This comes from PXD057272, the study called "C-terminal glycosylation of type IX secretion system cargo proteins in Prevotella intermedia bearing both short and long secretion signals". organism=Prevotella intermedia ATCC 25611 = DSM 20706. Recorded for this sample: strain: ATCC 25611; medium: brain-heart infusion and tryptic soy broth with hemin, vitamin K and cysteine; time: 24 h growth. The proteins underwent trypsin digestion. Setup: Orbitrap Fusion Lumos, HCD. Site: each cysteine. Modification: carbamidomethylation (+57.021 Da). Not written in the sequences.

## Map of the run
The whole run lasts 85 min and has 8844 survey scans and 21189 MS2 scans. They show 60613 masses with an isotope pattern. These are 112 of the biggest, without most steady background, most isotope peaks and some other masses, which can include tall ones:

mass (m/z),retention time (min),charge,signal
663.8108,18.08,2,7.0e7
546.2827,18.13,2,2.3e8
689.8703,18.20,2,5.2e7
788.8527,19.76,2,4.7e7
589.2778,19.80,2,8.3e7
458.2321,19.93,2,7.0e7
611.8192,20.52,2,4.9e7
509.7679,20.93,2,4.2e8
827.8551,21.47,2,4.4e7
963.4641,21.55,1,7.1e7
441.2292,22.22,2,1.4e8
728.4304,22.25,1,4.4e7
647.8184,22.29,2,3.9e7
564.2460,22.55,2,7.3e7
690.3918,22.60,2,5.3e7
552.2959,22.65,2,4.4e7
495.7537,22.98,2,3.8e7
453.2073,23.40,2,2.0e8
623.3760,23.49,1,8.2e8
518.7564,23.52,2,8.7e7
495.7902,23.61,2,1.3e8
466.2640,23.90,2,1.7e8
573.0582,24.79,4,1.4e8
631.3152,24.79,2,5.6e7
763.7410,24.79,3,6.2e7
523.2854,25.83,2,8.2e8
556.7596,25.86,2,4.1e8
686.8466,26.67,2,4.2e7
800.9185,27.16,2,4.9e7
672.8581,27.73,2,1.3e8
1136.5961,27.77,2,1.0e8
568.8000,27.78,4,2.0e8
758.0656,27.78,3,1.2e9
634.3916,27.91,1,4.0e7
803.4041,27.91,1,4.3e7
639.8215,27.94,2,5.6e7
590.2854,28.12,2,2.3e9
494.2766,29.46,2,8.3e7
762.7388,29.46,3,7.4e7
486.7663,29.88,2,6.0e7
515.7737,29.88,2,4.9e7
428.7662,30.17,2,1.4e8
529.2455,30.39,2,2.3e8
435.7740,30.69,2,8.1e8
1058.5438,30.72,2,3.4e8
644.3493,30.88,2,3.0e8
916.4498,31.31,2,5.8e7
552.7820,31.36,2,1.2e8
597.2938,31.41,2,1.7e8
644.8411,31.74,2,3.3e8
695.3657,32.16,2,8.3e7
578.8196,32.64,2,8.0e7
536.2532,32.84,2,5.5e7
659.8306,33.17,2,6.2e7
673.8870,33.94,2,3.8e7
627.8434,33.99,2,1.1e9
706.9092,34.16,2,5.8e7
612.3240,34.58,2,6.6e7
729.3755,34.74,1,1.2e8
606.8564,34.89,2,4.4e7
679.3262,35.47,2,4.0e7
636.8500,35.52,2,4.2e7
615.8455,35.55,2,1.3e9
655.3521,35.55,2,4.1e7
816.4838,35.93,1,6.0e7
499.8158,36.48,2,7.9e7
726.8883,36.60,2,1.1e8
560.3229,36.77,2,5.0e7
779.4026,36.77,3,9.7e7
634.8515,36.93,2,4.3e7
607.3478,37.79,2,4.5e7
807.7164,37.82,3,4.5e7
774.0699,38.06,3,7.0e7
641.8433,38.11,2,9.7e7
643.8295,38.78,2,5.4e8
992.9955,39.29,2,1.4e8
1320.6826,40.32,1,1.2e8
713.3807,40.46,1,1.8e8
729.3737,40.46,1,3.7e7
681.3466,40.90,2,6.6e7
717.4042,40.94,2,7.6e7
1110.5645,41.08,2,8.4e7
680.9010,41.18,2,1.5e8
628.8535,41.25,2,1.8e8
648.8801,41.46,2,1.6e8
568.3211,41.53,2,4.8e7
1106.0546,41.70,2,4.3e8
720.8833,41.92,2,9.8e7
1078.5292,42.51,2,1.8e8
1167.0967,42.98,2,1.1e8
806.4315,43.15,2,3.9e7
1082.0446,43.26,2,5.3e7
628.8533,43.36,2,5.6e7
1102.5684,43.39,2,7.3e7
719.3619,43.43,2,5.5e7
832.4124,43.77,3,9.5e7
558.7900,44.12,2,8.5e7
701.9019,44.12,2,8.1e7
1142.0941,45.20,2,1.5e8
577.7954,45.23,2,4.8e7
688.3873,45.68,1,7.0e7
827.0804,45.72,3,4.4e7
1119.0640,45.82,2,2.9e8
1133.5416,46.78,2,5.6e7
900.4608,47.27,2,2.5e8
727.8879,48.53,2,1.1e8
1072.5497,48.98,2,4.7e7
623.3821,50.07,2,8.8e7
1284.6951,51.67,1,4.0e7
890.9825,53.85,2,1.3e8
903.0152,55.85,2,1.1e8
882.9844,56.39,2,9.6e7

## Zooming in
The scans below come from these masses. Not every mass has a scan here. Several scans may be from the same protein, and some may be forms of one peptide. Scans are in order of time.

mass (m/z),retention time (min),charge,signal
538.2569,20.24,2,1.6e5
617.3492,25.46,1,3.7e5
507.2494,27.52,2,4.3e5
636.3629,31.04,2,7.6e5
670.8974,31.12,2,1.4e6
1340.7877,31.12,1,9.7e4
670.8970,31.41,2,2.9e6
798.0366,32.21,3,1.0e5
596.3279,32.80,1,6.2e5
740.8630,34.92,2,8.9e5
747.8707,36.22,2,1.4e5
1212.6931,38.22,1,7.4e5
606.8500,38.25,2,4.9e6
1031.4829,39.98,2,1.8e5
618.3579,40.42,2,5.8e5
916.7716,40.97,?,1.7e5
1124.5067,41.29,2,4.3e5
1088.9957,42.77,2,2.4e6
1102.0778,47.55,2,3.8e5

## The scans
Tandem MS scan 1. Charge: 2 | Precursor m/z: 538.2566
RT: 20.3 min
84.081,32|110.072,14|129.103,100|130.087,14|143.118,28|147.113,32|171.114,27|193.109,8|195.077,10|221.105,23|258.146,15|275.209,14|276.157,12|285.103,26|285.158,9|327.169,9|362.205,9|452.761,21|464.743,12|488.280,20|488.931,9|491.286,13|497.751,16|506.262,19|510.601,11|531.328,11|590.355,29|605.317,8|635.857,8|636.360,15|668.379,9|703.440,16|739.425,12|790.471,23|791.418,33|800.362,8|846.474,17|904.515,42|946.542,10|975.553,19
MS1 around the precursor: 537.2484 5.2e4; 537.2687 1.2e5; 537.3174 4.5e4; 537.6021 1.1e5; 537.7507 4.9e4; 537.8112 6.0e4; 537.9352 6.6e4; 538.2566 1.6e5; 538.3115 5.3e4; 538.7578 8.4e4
Fragment annotation: 147.113 -> y(1), 276.157 -> y(2), 605.317 -> y(5), 791.418 -> y(7), 464.743 -> y(8) 2+, 285.103 -> b(2), 800.362 -> b(7), 129.103 -> y(1)-H2O, 130.087 -> y(1)-NH3, 258.146 -> y(2)-H2O, 221.105 -> b(2)-CH4SO, 506.262 -> precursor-CH4SO 2+, 84.081 -> Imm-K-NH3, 110.072 -> Imm-H
Best hit: M(+15.99)HSVSIEEK (99%)
Protein: Peptidase S41 (CTM53_01350, A0AAJ3RR46)

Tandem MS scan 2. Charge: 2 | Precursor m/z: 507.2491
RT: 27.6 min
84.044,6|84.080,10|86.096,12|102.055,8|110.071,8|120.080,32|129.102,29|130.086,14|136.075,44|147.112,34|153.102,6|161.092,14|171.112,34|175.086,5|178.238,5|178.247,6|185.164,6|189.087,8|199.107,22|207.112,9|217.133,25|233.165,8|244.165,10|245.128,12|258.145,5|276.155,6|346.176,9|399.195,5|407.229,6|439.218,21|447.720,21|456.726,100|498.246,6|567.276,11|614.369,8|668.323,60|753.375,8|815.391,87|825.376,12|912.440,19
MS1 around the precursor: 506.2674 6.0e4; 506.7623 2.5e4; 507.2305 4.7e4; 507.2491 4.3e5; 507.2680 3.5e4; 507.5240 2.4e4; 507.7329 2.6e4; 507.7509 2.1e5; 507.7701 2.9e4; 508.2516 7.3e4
Fragment annotation: 147.112 -> y(1), 276.155 -> y(2), 439.218 -> y(3), 567.276 -> y(4), 668.323 -> y(5), 815.391 -> y(6), 912.440 -> y(7), 456.726 -> y(7) 2+, 199.107 -> b(2), 346.176 -> b(3), 129.102 -> y(1)-H2O, 130.086 -> y(1)-NH3, 258.145 -> y(2)-H2O, 399.195 -> y(6)-H2O 2+, 447.720 -> y(7)-H2O 2+, 171.112 -> a(2), 498.246 -> precursor-H2O 2+, 217.133 -> internal PF-CO, 245.128 -> internal PF, 84.044 -> Imm-E-H2O, 84.080 -> Imm-K-NH3, 102.055 -> Imm-E, 120.080 -> Imm-F, 136.075 -> Imm-Y
Best hit: TPFTQYEK (99%)
Protein: Peptidase S41 (CTM53_01350, A0AAJ3RR46)

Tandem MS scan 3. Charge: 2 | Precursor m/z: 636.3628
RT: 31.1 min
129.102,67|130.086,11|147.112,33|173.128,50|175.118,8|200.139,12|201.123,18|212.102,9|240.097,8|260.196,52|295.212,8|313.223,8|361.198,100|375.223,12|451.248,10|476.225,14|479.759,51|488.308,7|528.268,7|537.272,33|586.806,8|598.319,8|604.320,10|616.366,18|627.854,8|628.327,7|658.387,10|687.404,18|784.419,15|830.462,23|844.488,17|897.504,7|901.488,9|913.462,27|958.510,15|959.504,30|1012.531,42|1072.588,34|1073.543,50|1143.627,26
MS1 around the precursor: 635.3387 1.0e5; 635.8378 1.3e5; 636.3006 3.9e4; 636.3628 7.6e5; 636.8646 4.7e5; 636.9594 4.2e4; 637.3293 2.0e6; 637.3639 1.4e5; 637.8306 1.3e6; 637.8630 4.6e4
Fragment annotation: 147.112 -> y(1), 260.196 -> y(2), 375.223 -> y(3), 488.308 -> y(4), 616.366 -> y(6), 687.404 -> y(7), 830.462 -> y(8), 959.504 -> y(9), 1072.588 -> y(10), 1143.627 -> y(11), 200.139 -> b(2), 313.223 -> b(3), 784.419 -> b(8), 897.504 -> b(9), 1012.531 -> b(10), 129.102 -> y(1)-H2O, 130.086 -> y(1)-NH3, 295.212 -> b(3)-H2O, 627.854 -> precursor-NH3 2+
Best hit: KAIEE(+14.02)AGAIDLK (90%)
Protein: DUF4840 domain-containing protein (CLI71_02015, A0A2A6EIA7)

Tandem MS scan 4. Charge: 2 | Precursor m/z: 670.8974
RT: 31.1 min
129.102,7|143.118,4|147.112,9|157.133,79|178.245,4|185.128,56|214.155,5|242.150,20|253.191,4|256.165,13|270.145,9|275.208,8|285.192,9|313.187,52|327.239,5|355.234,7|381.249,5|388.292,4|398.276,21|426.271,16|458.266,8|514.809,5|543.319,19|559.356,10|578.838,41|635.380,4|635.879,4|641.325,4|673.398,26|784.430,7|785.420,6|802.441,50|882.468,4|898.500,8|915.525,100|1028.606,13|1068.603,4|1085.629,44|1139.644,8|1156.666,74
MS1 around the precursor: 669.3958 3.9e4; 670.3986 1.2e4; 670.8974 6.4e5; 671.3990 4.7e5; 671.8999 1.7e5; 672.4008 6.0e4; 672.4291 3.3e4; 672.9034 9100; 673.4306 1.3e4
Fragment annotation: 147.112 -> y(1), 275.208 -> y(2), 388.292 -> y(3), 559.356 -> y(5), 673.398 -> y(6), 802.441 -> y(7), 915.525 -> y(8), 458.266 -> y(8) 2+, 1028.606 -> y(9), 514.809 -> y(9) 2+, 1085.629 -> y(10), 543.319 -> y(10) 2+, 1156.666 -> y(11), 578.838 -> y(11) 2+, 635.380 -> y(12) 2+, 185.128 -> b(2), 256.165 -> b(3), 313.187 -> b(4), 426.271 -> b(5), 129.102 -> y(1)-H2O, 784.430 -> y(7)-H2O, 785.420 -> y(7)-NH3, 898.500 -> y(8)-NH3, 1068.603 -> y(10)-NH3, 1139.644 -> y(11)-NH3, 157.133 -> a(2), 285.192 -> a(4), 398.276 -> a(5), 242.150 -> internal IAG, 355.234 -> internal IAGI, 635.879 -> y(12) 2+ isotope
Best hit: AIAGILENGNLKK (99%)
Protein: DUF4840 domain-containing protein (CLI71_02015, A0A2A6EIA7)

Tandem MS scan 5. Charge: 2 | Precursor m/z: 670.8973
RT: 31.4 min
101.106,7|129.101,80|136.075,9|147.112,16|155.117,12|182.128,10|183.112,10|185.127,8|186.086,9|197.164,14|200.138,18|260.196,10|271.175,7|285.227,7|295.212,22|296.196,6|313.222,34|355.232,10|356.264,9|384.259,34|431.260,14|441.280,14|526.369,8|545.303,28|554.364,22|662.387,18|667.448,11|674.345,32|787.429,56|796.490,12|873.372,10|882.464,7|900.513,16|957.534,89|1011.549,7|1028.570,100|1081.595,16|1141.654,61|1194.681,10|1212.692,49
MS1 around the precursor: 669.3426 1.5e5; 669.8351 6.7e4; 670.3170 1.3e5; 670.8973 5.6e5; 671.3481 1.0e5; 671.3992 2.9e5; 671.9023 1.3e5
Fragment annotation: 147.112 -> y(1), 260.196 -> y(2), 431.260 -> y(4), 545.303 -> y(5), 674.345 -> y(6), 787.429 -> y(7), 900.513 -> y(8), 957.534 -> y(9), 1028.570 -> y(10), 1141.654 -> y(11), 1212.692 -> y(12), 200.138 -> b(2), 313.222 -> b(3), 384.259 -> b(4), 441.280 -> b(5), 554.364 -> b(6), 667.448 -> b(7), 796.490 -> b(8), 1081.595 -> b(11), 1194.681 -> b(12), 129.101 -> y(1)-H2O, 1011.549 -> y(10)-NH3, 182.128 -> b(2)-H2O, 183.112 -> b(2)-NH3, 295.212 -> b(3)-H2O, 296.196 -> b(3)-NH3, 101.106 -> a(1), 285.227 -> a(3), 356.264 -> a(4), 526.369 -> a(6), 662.387 -> precursor-NH3 2+, 185.127 -> internal AI, 355.232 -> internal IAGI
Best hit: KAIAGILENGNLK (99%)
Protein: DUF4840 domain-containing protein (CLI71_02015, A0A2A6EIA7)

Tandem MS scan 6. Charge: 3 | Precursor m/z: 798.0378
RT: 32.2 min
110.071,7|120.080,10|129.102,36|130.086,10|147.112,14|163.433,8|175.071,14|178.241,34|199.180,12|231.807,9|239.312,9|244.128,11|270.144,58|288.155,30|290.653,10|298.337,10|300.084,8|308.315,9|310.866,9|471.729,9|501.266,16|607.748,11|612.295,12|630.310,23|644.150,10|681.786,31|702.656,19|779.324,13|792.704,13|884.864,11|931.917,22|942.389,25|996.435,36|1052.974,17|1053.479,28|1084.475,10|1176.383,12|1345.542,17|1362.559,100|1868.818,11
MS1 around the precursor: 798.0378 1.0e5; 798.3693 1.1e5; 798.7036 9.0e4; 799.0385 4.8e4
Fragment annotation: 147.112 -> y(1), 779.324 -> y(6), 942.389 -> y(7), 1362.559 -> y(11), 681.786 -> y(11) 2+, 931.917 -> y(16) 2+, 996.435 -> y(17) 2+, 1052.974 -> y(18) 2+, 175.071 -> b(2), 288.155 -> b(3), 129.102 -> y(1)-H2O, 130.086 -> y(1)-NH3, 1345.542 -> y(11)-NH3, 270.144 -> b(3)-H2O, 244.128 -> internal DK, 110.071 -> Imm-H, 1053.479 -> y(18) 2+ isotope
Best hit: SSLLEGSDKIPEGHYEEENMK (90%)
Protein: 7-cyano-7-deazaguanine synthase (queC, A0A2A6EHM8)

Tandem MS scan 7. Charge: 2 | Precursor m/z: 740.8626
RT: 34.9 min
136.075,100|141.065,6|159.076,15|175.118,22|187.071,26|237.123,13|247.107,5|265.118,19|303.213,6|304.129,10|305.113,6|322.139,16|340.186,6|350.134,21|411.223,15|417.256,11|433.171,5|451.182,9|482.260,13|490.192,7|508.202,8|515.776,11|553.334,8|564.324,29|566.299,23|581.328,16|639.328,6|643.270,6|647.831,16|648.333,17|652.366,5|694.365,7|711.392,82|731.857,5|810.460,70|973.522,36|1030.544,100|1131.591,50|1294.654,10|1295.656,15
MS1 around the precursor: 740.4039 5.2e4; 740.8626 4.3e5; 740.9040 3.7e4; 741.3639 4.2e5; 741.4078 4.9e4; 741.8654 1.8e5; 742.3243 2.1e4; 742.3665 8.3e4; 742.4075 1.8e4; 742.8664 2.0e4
Fragment annotation: 175.118 -> y(1), 303.213 -> y(2), 417.256 -> y(3), 564.324 -> y(4), 711.392 -> y(5), 810.460 -> y(6), 973.522 -> y(7), 1030.544 -> y(8), 515.776 -> y(8) 2+, 1131.591 -> y(9), 566.299 -> y(9) 2+, 1294.654 -> y(10), 647.831 -> y(10) 2+, 187.071 -> b(2), 350.134 -> b(3), 451.182 -> b(4), 508.202 -> b(5), 694.365 -> y(5)-NH3, 433.171 -> b(4)-H2O, 490.192 -> b(5)-H2O, 159.076 -> a(2), 322.139 -> a(3), 731.857 -> precursor-H2O 2+, 237.123 -> internal YT-CO, 247.107 -> internal YT-H2O, 265.118 -> internal YT, 136.075 -> Imm-Y, 648.333 -> y(10) 2+ isotope, 1295.656 -> y(10) isotope
Best hit: GEYTGYVFFNKR (99%)
Protein: DUF4840 domain-containing protein (CLI71_02015, A0A2A6EIA7)

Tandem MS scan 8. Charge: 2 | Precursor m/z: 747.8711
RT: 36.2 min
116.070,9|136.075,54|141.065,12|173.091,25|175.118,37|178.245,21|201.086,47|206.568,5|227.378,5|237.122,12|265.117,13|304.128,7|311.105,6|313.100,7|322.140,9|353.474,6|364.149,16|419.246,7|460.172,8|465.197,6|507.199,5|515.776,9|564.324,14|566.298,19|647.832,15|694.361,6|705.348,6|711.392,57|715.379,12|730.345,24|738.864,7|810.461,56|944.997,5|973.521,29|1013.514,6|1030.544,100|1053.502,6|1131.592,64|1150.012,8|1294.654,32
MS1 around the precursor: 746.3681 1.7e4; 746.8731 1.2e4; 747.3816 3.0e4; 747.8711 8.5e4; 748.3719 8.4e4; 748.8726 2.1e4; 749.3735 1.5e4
Relative to scan 7, this peptide measures about 14.02 Da heavier. Recurring here: that scan's y(6), y(7), y(8), y(8) 2+, y(9), y(9) 2+, y(10) and y(10) 2+. Shifted by that mass: that scan's b(2) to 201.086, b(3) to 364.149, b(4) to 465.197.
Fragment annotation: 175.118 -> y(1), 564.324 -> y(4), 711.392 -> y(5), 810.461 -> y(6), 973.521 -> y(7), 1030.544 -> y(8), 515.776 -> y(8) 2+, 1131.592 -> y(9), 566.298 -> y(9) 2+, 1294.654 -> y(10), 647.832 -> y(10) 2+, 201.086 -> b(2), 364.149 -> b(3), 465.197 -> b(4), 694.361 -> y(5)-NH3, 1013.514 -> y(8)-NH3, 173.091 -> a(2), 738.864 -> precursor-H2O 2+, 237.122 -> internal YT-CO, 265.117 -> internal YT, 304.128 -> internal YTG-H2O, 322.140 -> internal YTG, 136.075 -> Imm-Y
Best hit: GE(+14.02)YTGYVFFNKR (90%)
Protein: DUF4840 domain-containing protein (CLI71_02015, A0A2A6EIA7)

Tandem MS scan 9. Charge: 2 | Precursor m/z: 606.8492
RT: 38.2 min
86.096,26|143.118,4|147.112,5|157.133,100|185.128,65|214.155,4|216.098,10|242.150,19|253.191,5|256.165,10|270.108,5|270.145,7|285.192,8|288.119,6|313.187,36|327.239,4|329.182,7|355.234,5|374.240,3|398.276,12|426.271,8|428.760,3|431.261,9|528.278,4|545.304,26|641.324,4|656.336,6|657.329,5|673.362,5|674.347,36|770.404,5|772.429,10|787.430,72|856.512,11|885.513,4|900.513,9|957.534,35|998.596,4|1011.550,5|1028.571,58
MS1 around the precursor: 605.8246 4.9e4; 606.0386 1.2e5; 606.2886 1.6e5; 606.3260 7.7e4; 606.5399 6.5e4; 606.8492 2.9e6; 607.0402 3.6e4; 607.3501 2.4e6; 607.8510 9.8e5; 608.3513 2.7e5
Against scan 5, this peptide measures about 128.10 Da lighter. The peaks in common include scan 5's y(1), y(4), y(5), y(6), y(7), y(8), y(9) and y(10). Shifted by that mass: that scan's b(3) to 185.128 (b(2) here), b(4) to 256.165 (b(3) here), b(5) to 313.187 (b(4) here), b(6) to 426.271 (b(5) here).
Fragment annotation: 147.112 -> y(1), 374.240 -> y(3), 431.261 -> y(4), 545.304 -> y(5), 674.347 -> y(6), 787.430 -> y(7), 900.513 -> y(8), 957.534 -> y(9), 1028.571 -> y(10), 185.128 -> b(2), 256.165 -> b(3), 313.187 -> b(4), 426.271 -> b(5), 528.278 -> y(5)-NH3, 656.336 -> y(6)-H2O, 770.404 -> y(7)-NH3, 1011.550 -> y(10)-NH3, 157.133 -> a(2), 285.192 -> a(4), 398.276 -> a(5), 242.150 -> internal IAG, 355.234 -> internal IAGI, 86.096 -> Imm-L/I
Best hit: AIAGILENGNLK (99%)
Protein: DUF4840 domain-containing protein (CLI71_02015, A0A2A6EIA7)

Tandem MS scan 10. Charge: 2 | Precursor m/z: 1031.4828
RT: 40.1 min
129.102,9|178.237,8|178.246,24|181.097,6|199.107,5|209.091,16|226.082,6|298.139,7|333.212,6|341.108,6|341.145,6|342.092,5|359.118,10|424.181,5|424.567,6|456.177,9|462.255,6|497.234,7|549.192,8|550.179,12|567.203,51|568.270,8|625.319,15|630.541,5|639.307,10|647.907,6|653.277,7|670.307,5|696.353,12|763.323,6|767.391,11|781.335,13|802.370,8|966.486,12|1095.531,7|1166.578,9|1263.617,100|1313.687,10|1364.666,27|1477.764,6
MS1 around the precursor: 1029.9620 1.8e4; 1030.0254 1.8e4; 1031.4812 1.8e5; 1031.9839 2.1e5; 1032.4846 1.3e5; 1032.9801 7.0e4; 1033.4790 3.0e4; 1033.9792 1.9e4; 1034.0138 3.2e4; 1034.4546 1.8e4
Fragment annotation: 333.212 -> y(3), 462.255 -> y(4), 625.319 -> y(5), 696.353 -> y(6), 767.391 -> y(7), 966.486 -> y(9), 1095.531 -> y(10), 1263.617 -> y(12), 1364.666 -> y(13), 129.102 -> y(1)-H2O, 209.091 -> b(2)-H2O, 567.203 -> b(5)-H2O, 781.335 -> b(7)-H2O, 199.107 -> a(2), 298.139 -> internal PAE, 341.108 -> internal END-H2O, 341.145 -> internal PEN, 359.118 -> internal END, 497.234 -> internal PAEAQ, 568.270 -> internal PAEAQA, 670.307 -> internal PENDLT
Best hit: EPENDLTPAEAQAAYESVK (99%)
Protein: DUF4840 domain-containing protein (CLI71_02015, A0A2A6EIA7)

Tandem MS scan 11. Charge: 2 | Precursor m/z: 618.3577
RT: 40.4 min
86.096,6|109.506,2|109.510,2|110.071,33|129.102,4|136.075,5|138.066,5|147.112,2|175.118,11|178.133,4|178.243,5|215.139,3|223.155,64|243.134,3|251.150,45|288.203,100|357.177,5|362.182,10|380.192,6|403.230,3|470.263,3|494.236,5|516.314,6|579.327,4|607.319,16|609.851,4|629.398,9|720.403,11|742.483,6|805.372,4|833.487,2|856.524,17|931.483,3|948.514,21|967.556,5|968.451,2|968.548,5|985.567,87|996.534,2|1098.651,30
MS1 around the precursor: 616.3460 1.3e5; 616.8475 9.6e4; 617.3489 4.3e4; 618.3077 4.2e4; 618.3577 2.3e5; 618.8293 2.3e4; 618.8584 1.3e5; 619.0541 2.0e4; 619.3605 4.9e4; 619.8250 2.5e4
Fragment annotation: 175.118 -> y(1), 288.203 -> y(2), 403.230 -> y(3), 516.314 -> y(4), 629.398 -> y(5), 742.483 -> y(6), 856.524 -> y(7), 985.567 -> y(8), 1098.651 -> y(9), 251.150 -> b(2), 380.192 -> b(3), 494.236 -> b(4), 607.319 -> b(5), 720.403 -> b(6), 833.487 -> b(7), 948.514 -> b(8), 967.556 -> y(8)-H2O, 968.548 -> y(8)-NH3, 362.182 -> b(3)-H2O, 931.483 -> b(8)-NH3, 223.155 -> a(2), 579.327 -> a(5), 609.851 -> precursor-NH3 2+, 215.139 -> internal IE-CO, 243.134 -> internal IE, 357.177 -> internal IEN, 470.263 -> internal IENL, 86.096 -> Imm-L/I, 110.071 -> Imm-H
Best hit: HIENLIIDIR (99%)
Protein: Peptidase S41 (CTM53_01350, A0AAJ3RR46)

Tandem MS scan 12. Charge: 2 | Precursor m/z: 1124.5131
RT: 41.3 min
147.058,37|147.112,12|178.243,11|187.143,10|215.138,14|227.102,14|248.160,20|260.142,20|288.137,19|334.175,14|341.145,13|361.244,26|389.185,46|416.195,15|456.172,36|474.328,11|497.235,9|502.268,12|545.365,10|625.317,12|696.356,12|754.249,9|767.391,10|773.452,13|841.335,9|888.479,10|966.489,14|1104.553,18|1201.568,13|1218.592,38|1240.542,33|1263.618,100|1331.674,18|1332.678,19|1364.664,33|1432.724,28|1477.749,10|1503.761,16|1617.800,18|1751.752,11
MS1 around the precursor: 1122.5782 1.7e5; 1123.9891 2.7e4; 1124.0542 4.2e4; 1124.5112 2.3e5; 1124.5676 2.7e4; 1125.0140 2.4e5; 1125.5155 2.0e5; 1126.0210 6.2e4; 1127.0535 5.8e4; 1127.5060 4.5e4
Compared with scan 10, this peptide measures about 186.06 Da heavier. Shared peaks include scan 10's y(5), y(6), y(7), y(9), y(12) and y(13).
Fragment annotation: 147.112 -> y(1), 625.317 -> y(5), 696.356 -> y(6), 767.391 -> y(7), 966.489 -> y(9), 1263.618 -> y(12), 1364.664 -> y(13), 1477.749 -> y(14), 754.249 -> b(7)-NH3, 341.145 -> internal PEN, 456.172 -> internal PEND, 497.235 -> internal PAEAQ
Best hit: ADEPENDLTPAEAQAAYESVK (90%)
Protein: DUF4840 domain-containing protein (CLI71_02015, A0A2A6EIA7)

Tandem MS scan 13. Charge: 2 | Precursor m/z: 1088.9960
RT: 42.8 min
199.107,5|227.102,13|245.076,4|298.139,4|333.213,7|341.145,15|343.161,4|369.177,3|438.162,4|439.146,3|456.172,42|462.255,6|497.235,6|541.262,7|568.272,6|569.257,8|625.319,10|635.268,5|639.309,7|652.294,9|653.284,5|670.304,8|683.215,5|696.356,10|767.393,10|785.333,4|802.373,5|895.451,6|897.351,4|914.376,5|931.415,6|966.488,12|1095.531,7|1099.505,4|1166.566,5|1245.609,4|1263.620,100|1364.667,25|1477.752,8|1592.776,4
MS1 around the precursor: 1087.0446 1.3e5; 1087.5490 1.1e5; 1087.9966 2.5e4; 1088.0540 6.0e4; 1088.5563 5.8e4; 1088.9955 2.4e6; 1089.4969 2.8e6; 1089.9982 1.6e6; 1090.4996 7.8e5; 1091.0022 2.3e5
Compared with scan 12, the neutral mass is about 71.03 Da lighter. Shared peaks include scan 12's y(5), y(6), y(7), y(9), y(12), y(13) and y(14).
Fragment annotation: 333.213 -> y(3), 462.255 -> y(4), 625.319 -> y(5), 696.356 -> y(6), 767.393 -> y(7), 895.451 -> y(8), 966.488 -> y(9), 1095.531 -> y(10), 1166.566 -> y(11), 1263.620 -> y(12), 1364.667 -> y(13), 1477.752 -> y(14), 1592.776 -> y(15), 245.076 -> b(2), 914.376 -> b(8), 1245.609 -> y(12)-H2O, 683.215 -> b(6)-NH3, 897.351 -> b(8)-NH3, 199.107 -> internal TP, 227.102 -> internal EP, 298.139 -> internal PAE, 341.145 -> internal PEN, 343.161 -> internal NDL, 369.177 -> internal PAEA, 456.172 -> internal PEND, 497.235 -> internal PAEAQ, 568.272 -> internal PAEAQA, 569.257 -> internal PENDL, 670.304 -> internal PENDLT
Best hit: DEPENDLTPAEAQAAYESVK (99%)
Protein: DUF4840 domain-containing protein (CLI71_02015, A0A2A6EIA7)

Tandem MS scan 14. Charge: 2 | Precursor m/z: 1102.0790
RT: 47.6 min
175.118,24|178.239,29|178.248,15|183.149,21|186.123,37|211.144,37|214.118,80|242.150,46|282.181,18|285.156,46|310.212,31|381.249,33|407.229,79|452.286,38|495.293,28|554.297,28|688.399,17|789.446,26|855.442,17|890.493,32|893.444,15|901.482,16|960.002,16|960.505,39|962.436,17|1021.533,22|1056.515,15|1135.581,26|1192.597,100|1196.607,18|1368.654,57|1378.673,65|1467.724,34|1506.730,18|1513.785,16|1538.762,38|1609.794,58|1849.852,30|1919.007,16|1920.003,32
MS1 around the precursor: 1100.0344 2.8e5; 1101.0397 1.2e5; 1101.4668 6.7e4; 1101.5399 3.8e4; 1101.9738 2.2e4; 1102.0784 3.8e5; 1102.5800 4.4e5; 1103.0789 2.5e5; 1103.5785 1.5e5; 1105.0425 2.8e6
Fragment annotation: 407.229 -> y(3), 554.297 -> y(4), 901.482 -> y(7), 1196.607 -> y(10), 1368.654 -> y(12), 1467.724 -> y(13), 1538.762 -> y(14), 1609.794 -> y(15), 1919.007 -> y(18), 960.002 -> y(18) 2+, 214.118 -> b(2), 285.156 -> b(3), 495.293 -> b(5), 186.123 -> a(2), 183.149 -> internal PL-CO, 211.144 -> internal PL, 242.150 -> internal VAA, 282.181 -> internal APL, 310.212 -> internal PLV, 381.249 -> internal VAPL, 452.286 -> internal PLVAA, 1920.003 -> y(18) isotope
Best hit: NVAPLVAAVGDGHTALYFPYK (99%)
Protein: Peptidase S41 (CTM53_01350, A0AAJ3RR46)

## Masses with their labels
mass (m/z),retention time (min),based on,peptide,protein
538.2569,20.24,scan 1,M(+15.99)HSVSIEEK,Peptidase S41 (A0AAJ3RR46)
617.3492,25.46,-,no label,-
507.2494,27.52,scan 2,TPFTQYEK,Peptidase S41 (A0AAJ3RR46)
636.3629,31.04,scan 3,KAIEE(+14.02)AGAIDLK,DUF4840 domain-containing protein (A0A2A6EIA7)
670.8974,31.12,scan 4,AIAGILENGNLKK,DUF4840 domain-containing protein (A0A2A6EIA7)
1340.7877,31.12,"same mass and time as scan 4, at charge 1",AIAGILENGNLKK,DUF4840 domain-containing protein (A0A2A6EIA7)
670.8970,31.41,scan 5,KAIAGILENGNLK,DUF4840 domain-containing protein (A0A2A6EIA7)
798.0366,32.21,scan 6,SSLLEGSDKIPEGHYEEENMK,queC
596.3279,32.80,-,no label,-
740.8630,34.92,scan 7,GEYTGYVFFNKR,DUF4840 domain-containing protein (A0A2A6EIA7)
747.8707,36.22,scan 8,GE(+14.02)YTGYVFFNKR,DUF4840 domain-containing protein (A0A2A6EIA7)
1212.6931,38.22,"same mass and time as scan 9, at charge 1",AIAGILENGNLK,DUF4840 domain-containing protein (A0A2A6EIA7)
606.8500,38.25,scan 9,AIAGILENGNLK,DUF4840 domain-containing protein (A0A2A6EIA7)
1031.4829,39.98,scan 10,EPENDLTPAEAQAAYESVK,DUF4840 domain-containing protein (A0A2A6EIA7)
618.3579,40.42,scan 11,HIENLIIDIR,Peptidase S41 (A0AAJ3RR46)
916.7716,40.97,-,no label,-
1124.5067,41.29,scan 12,ADEPENDLTPAEAQAAYESVK,DUF4840 domain-containing protein (A0A2A6EIA7)
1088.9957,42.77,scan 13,DEPENDLTPAEAQAAYESVK,DUF4840 domain-containing protein (A0A2A6EIA7)
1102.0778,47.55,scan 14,NVAPLVAAVGDGHTALYFPYK,Peptidase S41 (A0AAJ3RR46)

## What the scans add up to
- Scans 1, 2, 11 and 14: 4 peptides of Peptidase S41 (CTM53_01350, A0AAJ3RR46). These scans cover residues 83-103, 204-212, 267-276 and 296-303 of its 442 residues.
- Scans 3, 4, 5, 7, 8, 9, 10, 12 and 13: 8 peptides of DUF4840 domain-containing protein (CLI71_02015, A0A2A6EIA7). These scans cover residues 26-58 and 90-114 of its 200 residues.